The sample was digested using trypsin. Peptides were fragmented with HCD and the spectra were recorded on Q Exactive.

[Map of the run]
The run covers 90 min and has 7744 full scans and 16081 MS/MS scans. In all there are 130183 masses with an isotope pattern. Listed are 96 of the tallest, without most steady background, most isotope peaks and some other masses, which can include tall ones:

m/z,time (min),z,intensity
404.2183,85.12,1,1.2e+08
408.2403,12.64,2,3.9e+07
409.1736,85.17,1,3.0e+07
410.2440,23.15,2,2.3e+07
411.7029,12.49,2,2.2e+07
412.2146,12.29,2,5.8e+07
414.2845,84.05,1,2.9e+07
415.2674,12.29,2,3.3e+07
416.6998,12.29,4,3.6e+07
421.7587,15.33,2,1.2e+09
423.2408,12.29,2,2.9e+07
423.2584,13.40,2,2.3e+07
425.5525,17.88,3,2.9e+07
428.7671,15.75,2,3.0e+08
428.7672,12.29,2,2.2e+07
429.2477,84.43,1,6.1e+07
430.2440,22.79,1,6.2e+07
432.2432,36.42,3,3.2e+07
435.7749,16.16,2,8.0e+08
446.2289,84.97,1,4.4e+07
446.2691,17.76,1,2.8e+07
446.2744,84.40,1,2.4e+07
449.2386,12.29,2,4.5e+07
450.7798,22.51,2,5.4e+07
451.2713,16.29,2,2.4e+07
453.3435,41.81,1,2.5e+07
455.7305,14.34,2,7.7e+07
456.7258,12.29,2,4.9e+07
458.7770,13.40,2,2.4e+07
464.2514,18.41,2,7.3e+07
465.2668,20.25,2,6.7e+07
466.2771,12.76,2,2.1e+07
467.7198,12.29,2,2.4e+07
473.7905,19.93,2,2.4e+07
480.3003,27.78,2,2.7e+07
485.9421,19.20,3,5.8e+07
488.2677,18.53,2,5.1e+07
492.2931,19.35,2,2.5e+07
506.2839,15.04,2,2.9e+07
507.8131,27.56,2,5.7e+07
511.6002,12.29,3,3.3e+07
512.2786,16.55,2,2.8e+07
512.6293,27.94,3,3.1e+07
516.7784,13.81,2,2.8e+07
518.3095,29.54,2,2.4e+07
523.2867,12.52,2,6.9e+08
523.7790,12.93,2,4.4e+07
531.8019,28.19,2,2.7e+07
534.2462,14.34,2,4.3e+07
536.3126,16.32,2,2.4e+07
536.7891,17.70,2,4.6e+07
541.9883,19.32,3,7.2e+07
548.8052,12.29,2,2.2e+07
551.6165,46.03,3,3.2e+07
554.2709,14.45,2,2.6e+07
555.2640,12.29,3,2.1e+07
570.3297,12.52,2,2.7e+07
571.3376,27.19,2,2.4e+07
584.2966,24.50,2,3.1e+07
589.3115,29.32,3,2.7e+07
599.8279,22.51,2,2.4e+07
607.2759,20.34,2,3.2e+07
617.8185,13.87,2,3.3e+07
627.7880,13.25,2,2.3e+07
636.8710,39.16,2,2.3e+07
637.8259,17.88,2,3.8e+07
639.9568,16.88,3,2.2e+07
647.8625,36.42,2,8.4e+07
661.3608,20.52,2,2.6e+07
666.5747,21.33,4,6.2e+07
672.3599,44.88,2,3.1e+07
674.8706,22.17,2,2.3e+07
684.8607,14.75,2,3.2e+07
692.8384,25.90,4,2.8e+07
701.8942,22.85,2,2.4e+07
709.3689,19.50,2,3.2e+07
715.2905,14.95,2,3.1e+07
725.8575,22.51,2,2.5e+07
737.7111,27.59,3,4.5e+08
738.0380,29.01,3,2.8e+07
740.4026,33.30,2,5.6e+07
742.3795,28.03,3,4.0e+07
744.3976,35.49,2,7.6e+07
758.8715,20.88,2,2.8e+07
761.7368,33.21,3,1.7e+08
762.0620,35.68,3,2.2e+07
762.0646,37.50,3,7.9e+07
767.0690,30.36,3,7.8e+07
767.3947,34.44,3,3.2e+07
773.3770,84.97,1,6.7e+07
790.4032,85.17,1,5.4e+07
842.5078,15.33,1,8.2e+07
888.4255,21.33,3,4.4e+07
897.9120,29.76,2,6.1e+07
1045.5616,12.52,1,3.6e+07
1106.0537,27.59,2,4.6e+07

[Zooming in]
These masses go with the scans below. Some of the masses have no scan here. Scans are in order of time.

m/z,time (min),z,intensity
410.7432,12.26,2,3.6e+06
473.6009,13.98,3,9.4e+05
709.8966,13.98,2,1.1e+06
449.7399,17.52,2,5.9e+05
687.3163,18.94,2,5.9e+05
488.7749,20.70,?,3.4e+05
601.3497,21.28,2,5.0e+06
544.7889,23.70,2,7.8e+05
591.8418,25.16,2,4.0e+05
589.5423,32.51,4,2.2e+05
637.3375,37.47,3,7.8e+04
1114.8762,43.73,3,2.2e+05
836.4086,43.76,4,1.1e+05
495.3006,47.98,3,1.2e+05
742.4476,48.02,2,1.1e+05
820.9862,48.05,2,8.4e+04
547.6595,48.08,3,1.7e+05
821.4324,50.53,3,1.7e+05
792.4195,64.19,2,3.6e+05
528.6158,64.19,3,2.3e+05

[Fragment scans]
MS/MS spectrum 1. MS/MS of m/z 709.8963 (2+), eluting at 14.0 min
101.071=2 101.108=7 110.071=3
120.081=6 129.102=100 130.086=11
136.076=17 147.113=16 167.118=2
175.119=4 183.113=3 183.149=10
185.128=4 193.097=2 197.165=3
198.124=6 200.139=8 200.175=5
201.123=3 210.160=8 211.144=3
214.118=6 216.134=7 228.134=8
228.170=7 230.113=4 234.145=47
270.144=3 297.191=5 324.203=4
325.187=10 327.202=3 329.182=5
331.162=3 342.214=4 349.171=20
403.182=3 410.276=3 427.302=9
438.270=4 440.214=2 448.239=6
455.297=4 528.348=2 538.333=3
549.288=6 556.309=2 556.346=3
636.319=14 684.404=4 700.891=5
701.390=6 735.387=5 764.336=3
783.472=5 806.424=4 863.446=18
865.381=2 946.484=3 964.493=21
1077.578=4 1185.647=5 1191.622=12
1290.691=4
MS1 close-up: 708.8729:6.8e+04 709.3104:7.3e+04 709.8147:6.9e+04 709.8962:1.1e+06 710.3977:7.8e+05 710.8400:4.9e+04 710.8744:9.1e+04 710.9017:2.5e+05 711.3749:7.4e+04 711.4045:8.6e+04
Peptide call: KVNLTGAVSTVDSK
Certainty: very strong, 99%
Peak identities: 101.108 [a1], 129.102 [y1-H2O], 130.086 [y1-NH3], 147.113 [y1], 183.113 [internal TV-H2O], 200.139 [internal NL-CO], 200.175 [a2], 201.123 [internal TV], 210.160 [b2-H2O], 211.144 [b2-NH3], 214.118 [internal VN], 216.134 [y2-H2O], 228.134 [internal NL], 228.170 [b2], 230.113 [internal TGA], 234.145 [y2], 324.203 [b3-H2O], 325.187 [b3-NH3], 327.202 [internal VNL], 329.182 [internal NLT], 331.162 [y3-H2O], 342.214 [b3], 349.171 [y3], 403.182 [internal STVD], 427.302 [a4], 438.270 [b4-NH3], 448.239 [y4], 455.297 [b4], 528.348 [a5], 538.333 [b5-H2O], 549.288 [y5], 556.346 [b5], 636.319 [y6], 684.404 [b7], 700.891 [precursor-H2O++], 701.390 [precursor-H2O++ isotope], 735.387 [y7], 783.472 [b8], 806.424 [y8], 863.446 [y9], 946.484 [y10-H2O], 964.493 [y10], 1077.578 [y11], 1185.647 [b12], 1191.622 [y12], 1290.691 [y13]

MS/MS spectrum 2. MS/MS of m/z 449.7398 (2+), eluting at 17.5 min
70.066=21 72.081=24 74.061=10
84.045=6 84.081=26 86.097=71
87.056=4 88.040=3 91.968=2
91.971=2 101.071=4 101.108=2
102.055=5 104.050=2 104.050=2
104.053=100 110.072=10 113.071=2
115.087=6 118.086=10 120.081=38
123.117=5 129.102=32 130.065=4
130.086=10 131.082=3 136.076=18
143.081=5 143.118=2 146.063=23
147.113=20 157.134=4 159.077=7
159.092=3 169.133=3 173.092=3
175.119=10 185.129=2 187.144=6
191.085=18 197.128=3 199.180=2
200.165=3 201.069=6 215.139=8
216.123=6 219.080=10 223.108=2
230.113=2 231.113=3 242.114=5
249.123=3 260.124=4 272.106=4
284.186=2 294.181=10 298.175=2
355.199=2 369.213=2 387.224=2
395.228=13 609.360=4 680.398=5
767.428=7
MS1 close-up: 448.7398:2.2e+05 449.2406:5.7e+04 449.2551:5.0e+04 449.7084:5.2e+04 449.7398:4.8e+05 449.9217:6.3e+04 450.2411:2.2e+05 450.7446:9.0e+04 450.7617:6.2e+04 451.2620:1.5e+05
Peptide call: MSATITFK
Certainty: strong, 85%
Could also be: something unlisted, very weak, 15%
Peak identities: 74.061 [Imm-T], 84.081 [Imm-K-NH3], 86.097 [Imm-L/I], 101.108 [Imm-K], 104.053 [Imm-M], 120.081 [Imm-F], 129.102 [y1-H2O], 130.086 [y1-NH3], 131.082 [internal SA-CO], 147.113 [y1], 159.077 [internal SA], 173.092 [internal AT], 187.144 [internal TI-CO], 191.085 [a2], 197.128 [internal TI-H2O], 201.069 [b2-H2O], 215.139 [internal TI], 219.080 [b2], 231.113 [internal TF-H2O], 242.114 [internal SAT-H2O], 249.123 [internal TF], 260.124 [internal SAT], 272.106 [b3-H2O], 294.181 [y2], 387.224 [internal ATIT], 395.228 [y3], 609.360 [y5], 680.398 [y6], 767.428 [y7]

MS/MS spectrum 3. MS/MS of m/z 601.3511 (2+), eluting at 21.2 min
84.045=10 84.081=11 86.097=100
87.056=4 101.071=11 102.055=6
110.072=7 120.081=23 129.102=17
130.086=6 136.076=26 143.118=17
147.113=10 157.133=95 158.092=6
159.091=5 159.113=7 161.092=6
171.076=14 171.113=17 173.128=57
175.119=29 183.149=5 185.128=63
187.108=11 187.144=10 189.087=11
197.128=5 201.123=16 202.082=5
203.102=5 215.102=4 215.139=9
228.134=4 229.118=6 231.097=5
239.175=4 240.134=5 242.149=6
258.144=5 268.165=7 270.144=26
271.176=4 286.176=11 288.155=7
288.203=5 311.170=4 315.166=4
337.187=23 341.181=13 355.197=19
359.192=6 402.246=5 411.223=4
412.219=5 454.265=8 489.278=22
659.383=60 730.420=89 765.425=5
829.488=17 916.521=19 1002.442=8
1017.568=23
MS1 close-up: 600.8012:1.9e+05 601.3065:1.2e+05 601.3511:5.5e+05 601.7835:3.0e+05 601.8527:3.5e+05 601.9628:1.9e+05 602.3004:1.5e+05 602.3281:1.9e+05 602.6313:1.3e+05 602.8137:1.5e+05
Peptide call: AITSVAGISNLR
Certainty: very strong, 99%
Peak identities: 86.097 [Imm-L/I], 87.056 [Imm-N], 143.118 [internal VA-CO], 157.133 [a2], 158.092 [y1-NH3], 159.113 [internal SV-CO], 161.092 [internal TS-CO], 171.076 [internal TS-H2O], 171.113 [internal VA], 173.128 [internal IS-CO], 175.119 [y1], 185.128 [b2], 187.108 [internal SV], 187.144 [internal IT-CO], 189.087 [internal TS], 197.128 [internal IT-H2O], 201.123 [internal IS], 202.082 [internal SN], 215.139 [internal IT], 228.134 [internal NL], 240.134 [internal SVA-H2O], 242.149 [internal AGI], 258.144 [internal SVA], 268.165 [b3-H2O], 270.144 [internal TSV-H2O], 271.176 [y2-NH3], 286.176 [b3], 288.155 [internal TSV], 288.203 [y2], 315.166 [internal ISN], 355.197 [b4-H2O], 359.192 [internal TSVA], 402.246 [y3], 454.265 [b5-H2O], 489.278 [y4], 659.383 [y6], 730.420 [y7], 829.488 [y8], 916.521 [y9], 1017.568 [y10]

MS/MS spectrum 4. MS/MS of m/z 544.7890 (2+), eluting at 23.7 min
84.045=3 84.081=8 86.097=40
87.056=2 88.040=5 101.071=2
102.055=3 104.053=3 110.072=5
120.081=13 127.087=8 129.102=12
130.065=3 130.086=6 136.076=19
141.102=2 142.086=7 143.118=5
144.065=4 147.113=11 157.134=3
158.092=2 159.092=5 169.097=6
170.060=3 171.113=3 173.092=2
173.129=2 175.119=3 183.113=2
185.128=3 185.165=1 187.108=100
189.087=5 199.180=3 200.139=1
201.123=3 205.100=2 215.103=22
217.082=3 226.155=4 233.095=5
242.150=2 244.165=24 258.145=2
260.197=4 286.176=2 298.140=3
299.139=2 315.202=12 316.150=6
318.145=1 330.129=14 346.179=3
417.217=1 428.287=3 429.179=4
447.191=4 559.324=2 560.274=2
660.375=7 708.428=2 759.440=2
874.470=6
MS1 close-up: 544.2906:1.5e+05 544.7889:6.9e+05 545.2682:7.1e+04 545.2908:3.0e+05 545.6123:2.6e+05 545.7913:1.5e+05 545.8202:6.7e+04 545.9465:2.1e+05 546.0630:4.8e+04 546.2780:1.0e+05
Peptide call: DVDVTMIAPK
Certainty: very strong, 99%
Peak identities: 84.081 [Imm-K-NH3], 86.097 [Imm-L/I], 88.040 [a1], 104.053 [Imm-M], 129.102 [y1-H2O], 130.086 [y1-NH3], 141.102 [internal AP-CO], 147.113 [y1], 157.134 [internal IA-CO], 169.097 [internal AP], 173.129 [internal VT-CO], 183.113 [internal VT-H2O], 185.128 [internal IA], 187.108 [a2], 201.123 [internal VT], 205.100 [internal TM-CO], 215.103 [b2], 226.155 [y2-H2O], 233.095 [internal TM], 244.165 [y2], 298.140 [internal DVT-H2O], 315.202 [y3], 316.150 [internal DVT], 330.129 [b3], 346.179 [internal TMI], 417.217 [internal TMIA], 428.287 [y4], 447.191 [internal DVTM], 559.324 [y5], 660.375 [y6], 759.440 [y7], 874.470 [y8]

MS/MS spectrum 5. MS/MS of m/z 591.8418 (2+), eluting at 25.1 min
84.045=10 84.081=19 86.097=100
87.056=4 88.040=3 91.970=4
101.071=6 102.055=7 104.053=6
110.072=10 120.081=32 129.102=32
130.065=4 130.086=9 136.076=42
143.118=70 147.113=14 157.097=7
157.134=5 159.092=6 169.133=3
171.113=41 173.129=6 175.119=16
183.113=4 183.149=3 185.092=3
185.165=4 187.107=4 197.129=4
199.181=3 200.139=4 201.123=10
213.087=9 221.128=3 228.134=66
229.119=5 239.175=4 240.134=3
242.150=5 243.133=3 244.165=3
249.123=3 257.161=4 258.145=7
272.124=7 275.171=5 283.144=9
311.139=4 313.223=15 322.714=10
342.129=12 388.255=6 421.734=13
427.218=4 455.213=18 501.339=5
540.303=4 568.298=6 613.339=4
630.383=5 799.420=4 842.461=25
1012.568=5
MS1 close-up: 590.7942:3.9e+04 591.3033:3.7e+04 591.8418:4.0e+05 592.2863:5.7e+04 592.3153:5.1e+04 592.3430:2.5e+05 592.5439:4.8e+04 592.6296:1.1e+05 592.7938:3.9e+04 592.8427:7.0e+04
Peptide call: AVGLPDELIQK
Certainty: very strong, 99%
Peak identities: 84.045 [Imm-E-H2O], 84.081 [Imm-K-NH3], 86.097 [Imm-L/I], 88.040 [Imm-D], 101.071 [Imm-Q], 102.055 [Imm-E], 129.102 [y1-H2O], 130.086 [y1-NH3], 143.118 [a2], 147.113 [y1], 157.097 [internal VG], 171.113 [b2], 185.092 [internal PD-CO], 200.139 [a3], 213.087 [internal PD], 228.134 [b3], 242.150 [internal IQ], 243.133 [internal EL], 257.161 [y2-H2O], 258.145 [y2-NH3], 275.171 [y2], 342.129 [internal PDE], 388.255 [y3], 421.734 [y7++], 455.213 [internal LPDE], 501.339 [y4], 568.298 [internal PDELI], 630.383 [y5], 842.461 [y7], 1012.568 [y9]

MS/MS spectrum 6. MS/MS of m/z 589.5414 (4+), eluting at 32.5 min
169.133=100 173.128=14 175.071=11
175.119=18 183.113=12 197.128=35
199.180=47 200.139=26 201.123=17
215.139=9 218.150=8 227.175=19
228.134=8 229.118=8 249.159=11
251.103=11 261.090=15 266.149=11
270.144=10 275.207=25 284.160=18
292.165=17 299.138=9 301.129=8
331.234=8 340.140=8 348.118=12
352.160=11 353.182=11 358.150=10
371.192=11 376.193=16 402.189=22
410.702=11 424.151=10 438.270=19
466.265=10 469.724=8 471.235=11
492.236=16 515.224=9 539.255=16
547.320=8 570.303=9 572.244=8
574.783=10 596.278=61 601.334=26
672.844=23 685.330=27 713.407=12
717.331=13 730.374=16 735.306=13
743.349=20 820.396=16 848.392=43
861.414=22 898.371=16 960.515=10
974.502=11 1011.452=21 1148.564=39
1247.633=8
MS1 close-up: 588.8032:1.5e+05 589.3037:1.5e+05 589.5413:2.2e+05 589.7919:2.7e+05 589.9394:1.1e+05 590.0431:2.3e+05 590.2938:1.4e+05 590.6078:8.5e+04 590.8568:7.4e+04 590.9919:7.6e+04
Peptide call: LGYHVDYYPVSSLMEYYKK
Certainty: very strong, 99%
Peak identities: 266.149 [internal PVS-H2O], 275.207 [y2], 284.160 [internal PVS], 352.160 [internal HVD], 358.150 [internal GYH], 371.192 [internal PVSS], 424.151 [internal MEY], 438.270 [y3], 471.235 [b4], 515.224 [internal YHVD], 570.303 [b5], 574.783 [y9++], 601.334 [y4], 672.844 [y11++], 685.330 [b6], 730.374 [y5], 820.396 [a7], 848.392 [b7], 861.414 [y6], 974.502 [y7], 1011.452 [b8], 1148.564 [y9], 1247.633 [y10]

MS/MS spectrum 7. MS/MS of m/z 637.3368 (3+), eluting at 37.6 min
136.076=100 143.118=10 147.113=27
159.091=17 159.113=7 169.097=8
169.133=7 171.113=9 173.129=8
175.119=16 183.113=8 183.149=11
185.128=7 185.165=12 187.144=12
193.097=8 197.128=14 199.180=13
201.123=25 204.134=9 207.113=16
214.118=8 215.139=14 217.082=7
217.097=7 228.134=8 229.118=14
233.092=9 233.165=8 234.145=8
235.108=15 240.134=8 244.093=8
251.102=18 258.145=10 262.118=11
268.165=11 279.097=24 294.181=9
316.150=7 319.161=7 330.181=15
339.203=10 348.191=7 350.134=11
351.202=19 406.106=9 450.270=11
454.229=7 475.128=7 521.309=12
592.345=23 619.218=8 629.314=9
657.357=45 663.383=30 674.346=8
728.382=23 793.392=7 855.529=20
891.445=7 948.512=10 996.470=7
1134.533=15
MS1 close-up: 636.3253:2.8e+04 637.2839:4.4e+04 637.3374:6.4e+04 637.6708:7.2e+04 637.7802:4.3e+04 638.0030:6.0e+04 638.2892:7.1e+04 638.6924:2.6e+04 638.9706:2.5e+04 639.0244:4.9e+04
Peptide call: unidentified

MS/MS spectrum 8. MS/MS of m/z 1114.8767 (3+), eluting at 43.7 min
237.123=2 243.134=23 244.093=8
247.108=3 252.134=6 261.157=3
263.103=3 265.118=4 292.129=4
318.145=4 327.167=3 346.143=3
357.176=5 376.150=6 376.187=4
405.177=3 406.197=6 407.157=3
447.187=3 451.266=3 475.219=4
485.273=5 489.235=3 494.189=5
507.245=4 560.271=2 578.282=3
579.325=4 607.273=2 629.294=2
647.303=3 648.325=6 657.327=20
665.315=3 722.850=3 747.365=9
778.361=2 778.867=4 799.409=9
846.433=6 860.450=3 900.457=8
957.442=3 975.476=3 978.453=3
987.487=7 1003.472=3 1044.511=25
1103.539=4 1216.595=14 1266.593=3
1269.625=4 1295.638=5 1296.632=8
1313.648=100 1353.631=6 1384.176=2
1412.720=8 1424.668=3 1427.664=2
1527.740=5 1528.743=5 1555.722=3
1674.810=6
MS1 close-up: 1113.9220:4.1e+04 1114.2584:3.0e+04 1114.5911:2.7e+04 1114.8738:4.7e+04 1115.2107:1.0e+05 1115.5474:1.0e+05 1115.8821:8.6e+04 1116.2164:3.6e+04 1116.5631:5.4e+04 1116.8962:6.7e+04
Peptide call: LEYTASYQDIKDQIFDVPTAGSTGYQYLR
Certainty: very strong, 99%
Peak identities: 237.123 [internal YT-CO], 243.134 [b2], 244.093 [internal QD], 247.108 [internal YT-H2O], 263.103 [internal FD], 265.118 [internal YT], 292.129 [internal YQ], 327.167 [internal PTAG], 357.176 [internal QDI], 376.187 [internal IFD], 406.197 [b3], 407.157 [internal YQD], 451.266 [y3], 485.273 [internal QDIK], 489.235 [b4-H2O], 494.189 [internal SYQD], 507.245 [b4], 560.271 [b5-H2O], 578.282 [b5], 579.325 [y4], 647.303 [b6-H2O], 648.325 [y12-H2O++], 657.327 [y12++], 665.315 [b6], 778.361 [b13++], 778.867 [b13++ isotope], 799.409 [y6], 900.457 [y7], 957.442 [b16-NH3++], 987.487 [y8], 1044.511 [y9], 1216.595 [y11], 1296.632 [y12-NH3], 1313.648 [y12], 1412.720 [y13], 1427.664 [b12], 1527.740 [y14], 1528.743 [y14 isotope], 1555.722 [b13], 1674.810 [y15]

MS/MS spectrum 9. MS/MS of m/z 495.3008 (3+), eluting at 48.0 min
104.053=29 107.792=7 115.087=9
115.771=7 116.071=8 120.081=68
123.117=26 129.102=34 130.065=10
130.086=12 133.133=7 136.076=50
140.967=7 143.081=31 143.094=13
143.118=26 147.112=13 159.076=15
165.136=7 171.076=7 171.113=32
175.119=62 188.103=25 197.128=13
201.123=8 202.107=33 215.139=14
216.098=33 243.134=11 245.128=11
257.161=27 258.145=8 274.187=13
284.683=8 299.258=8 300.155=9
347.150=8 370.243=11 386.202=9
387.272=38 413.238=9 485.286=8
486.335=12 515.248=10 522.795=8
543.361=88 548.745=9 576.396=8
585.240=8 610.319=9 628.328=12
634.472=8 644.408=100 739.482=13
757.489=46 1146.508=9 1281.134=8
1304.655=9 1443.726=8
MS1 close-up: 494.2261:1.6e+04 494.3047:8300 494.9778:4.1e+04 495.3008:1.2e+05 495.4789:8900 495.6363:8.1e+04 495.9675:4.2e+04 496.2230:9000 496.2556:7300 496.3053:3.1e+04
Peptide call: NTGIELVLTGVLVR
Certainty: very strong, 99%
Peak identities: 143.118 [internal GI-CO], 159.076 [internal TG], 171.113 [internal GI], 175.119 [y1], 188.103 [a2], 197.128 [internal LT-H2O], 215.139 [internal LT], 216.098 [b2], 243.134 [internal IE], 245.128 [a3], 257.161 [y2-NH3], 258.145 [internal TGV], 274.187 [y2], 300.155 [internal GIE], 370.243 [y3-NH3], 386.202 [b4], 387.272 [y3], 413.238 [internal GIEL], 486.335 [y4], 515.248 [b5], 543.361 [y5], 610.319 [b6-H2O], 628.328 [b6], 644.408 [y6], 739.482 [y7-H2O], 757.489 [y7]

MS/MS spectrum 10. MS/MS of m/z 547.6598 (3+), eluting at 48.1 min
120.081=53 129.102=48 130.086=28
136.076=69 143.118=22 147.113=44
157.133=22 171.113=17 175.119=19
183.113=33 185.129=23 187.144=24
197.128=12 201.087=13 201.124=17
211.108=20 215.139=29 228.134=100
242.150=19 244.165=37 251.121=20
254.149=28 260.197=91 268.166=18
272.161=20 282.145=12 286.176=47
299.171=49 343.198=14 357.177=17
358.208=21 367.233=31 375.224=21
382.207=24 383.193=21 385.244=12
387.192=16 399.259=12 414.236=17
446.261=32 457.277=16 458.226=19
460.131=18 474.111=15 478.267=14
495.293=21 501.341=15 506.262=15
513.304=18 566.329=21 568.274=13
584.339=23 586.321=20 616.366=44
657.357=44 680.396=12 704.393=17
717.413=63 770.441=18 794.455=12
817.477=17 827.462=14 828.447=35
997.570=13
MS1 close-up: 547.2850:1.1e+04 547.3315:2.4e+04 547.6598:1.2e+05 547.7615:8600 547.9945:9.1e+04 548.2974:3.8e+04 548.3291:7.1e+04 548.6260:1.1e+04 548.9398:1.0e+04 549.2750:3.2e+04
Peptide call: LNALTLAVQTGLADIK
Certainty: very strong, 98%
Peak identities: 129.102 [y1-H2O], 130.086 [y1-NH3], 147.113 [y1], 211.108 [b2-NH3], 228.134 [b2], 242.150 [internal GLA], 254.149 [internal TGL-H2O], 260.197 [y2], 268.166 [internal ALT-H2O], 272.161 [internal TGL], 282.145 [b3-NH3], 286.176 [internal ALT], 299.171 [b3], 343.198 [internal TGLA], 357.177 [internal GLAD], 375.224 [y3], 385.244 [internal TLAV], 399.259 [internal ALTL], 414.236 [y8-H2O++], 446.261 [y4], 495.293 [b5-H2O], 513.304 [b5], 616.366 [y6], 680.396 [b7-NH3], 717.413 [y7], 827.462 [y8-H2O], 828.447 [y8-NH3], 997.570 [y10-H2O]

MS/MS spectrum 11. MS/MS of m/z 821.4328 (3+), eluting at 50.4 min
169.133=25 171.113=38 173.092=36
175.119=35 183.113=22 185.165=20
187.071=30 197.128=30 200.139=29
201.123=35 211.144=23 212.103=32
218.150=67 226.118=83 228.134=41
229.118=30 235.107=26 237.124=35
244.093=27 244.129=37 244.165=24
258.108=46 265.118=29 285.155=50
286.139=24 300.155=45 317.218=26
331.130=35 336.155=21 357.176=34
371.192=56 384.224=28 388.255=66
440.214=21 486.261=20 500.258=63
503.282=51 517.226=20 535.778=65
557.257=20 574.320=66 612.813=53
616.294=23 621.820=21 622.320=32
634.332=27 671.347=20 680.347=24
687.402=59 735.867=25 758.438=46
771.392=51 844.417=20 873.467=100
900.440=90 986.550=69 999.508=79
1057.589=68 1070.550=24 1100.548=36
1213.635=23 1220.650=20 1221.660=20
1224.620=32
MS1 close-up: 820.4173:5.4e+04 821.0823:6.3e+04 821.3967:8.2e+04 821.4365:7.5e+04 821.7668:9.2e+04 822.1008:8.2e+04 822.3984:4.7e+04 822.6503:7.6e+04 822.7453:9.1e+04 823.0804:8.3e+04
Peptide call: GINVKD(me)DSGVAATYAIDAIADAVAK
Certainty: weak, 40%
Could also be: GINVKDD(me)SGVAATYAIDAIADAVAK, weak, 40%; GINVK(me)DDSGVAATYAIDAIADAVAK, very weak, 10%
The doubt is over which residue is modified.
Peak identities (first sequence): 171.113 [b2], 173.092 [internal AT], 187.071 [internal DA], 200.139 [y2-H2O], 201.123 [y2-NH3], 218.150 [y2], 226.118 [internal SGV-H2O], 228.134 [internal IN], 229.118 [internal ID], 235.107 [internal YA], 237.124 [internal TY-CO], 244.129 [internal SGV], 258.108 [internal ADA], 265.118 [internal TY], 285.155 [b3], 286.139 [internal DAV], 300.155 [internal AID], 317.218 [y3], 336.155 [internal ATY], 357.176 [internal ADAV], 371.192 [internal AIDA], 384.224 [b4], 388.255 [y4], 500.258 [b10++], 503.282 [y5], 535.778 [b11++], 574.320 [y6], 612.813 [b13-H2O++], 621.820 [b13++], 687.402 [y7], 758.438 [y8], 844.417 [b17-NH3++], 873.467 [y9], 900.440 [b9], 986.550 [y10], 999.508 [b10], 1057.589 [y11], 1070.550 [b11], 1220.650 [y12], 1221.660 [y12 isotope], 1224.620 [b13-H2O]

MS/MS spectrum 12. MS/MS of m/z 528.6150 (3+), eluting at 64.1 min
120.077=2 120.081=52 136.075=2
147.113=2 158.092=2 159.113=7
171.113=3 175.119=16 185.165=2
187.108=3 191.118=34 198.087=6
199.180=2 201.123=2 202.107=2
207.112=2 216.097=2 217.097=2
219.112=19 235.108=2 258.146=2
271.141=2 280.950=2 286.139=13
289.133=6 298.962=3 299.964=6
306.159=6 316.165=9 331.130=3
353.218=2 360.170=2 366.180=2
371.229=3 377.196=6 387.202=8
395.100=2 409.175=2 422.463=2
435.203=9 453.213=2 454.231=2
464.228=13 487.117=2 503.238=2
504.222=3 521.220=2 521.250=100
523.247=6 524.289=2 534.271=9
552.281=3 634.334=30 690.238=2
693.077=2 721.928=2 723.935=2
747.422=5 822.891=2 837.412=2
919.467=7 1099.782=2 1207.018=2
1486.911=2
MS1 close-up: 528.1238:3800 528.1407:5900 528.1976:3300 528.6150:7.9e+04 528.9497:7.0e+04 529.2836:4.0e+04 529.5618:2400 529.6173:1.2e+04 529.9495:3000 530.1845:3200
Peptide call: AFFSVLGDLLGSAMR
Certainty: very strong, 99%
Peak identities: 120.081 [Imm-F], 158.092 [y1-NH3], 159.113 [internal SV-CO], 171.113 [internal LG], 175.119 [y1], 187.108 [internal SV], 191.118 [a2], 198.087 [internal GSA-H2O], 207.112 [internal FS-CO], 216.097 [internal GSA], 217.097 [internal FS-H2O], 219.112 [b2], 235.108 [internal FS], 258.146 [internal LGS], 286.139 [internal LGD], 289.133 [y2-NH3], 306.159 [y2], 360.170 [y3-NH3], 366.180 [b3], 371.229 [internal LLGS], 377.196 [y3], 435.203 [b4-H2O], 453.213 [b4], 464.228 [y4], 503.238 [y5-H2O], 504.222 [y5-NH3], 521.250 [y5], 524.289 [a5], 534.271 [b5-H2O], 552.281 [b5], 634.334 [y6], 747.422 [y7], 837.412 [b8], 919.467 [y9]

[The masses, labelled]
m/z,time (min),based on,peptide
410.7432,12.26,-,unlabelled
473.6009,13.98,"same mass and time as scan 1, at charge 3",KVNLTGAVSTVDSK
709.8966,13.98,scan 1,KVNLTGAVSTVDSK
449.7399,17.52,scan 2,MSATITFK
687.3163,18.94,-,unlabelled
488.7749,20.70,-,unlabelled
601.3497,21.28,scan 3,AITSVAGISNLR
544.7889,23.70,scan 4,DVDVTMIAPK
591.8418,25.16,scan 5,AVGLPDELIQK
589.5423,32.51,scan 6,LGYHVDYYPVSSLMEYYKK
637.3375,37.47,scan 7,unlabelled
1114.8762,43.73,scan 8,LEYTASYQDIKDQIFDVPTAGSTGYQYLR
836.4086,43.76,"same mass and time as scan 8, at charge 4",LEYTASYQDIKDQIFDVPTAGSTGYQYLR
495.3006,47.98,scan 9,NTGIELVLTGVLVR
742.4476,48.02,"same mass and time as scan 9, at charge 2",NTGIELVLTGVLVR
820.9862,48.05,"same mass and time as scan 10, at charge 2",LNALTLAVQTGLADIK
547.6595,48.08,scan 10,LNALTLAVQTGLADIK
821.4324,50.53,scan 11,GINVKD(me)DSGVAATYAIDAIADAVAK (site uncertain)
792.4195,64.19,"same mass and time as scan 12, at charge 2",AFFSVLGDLLGSAMR
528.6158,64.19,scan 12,AFFSVLGDLLGSAMR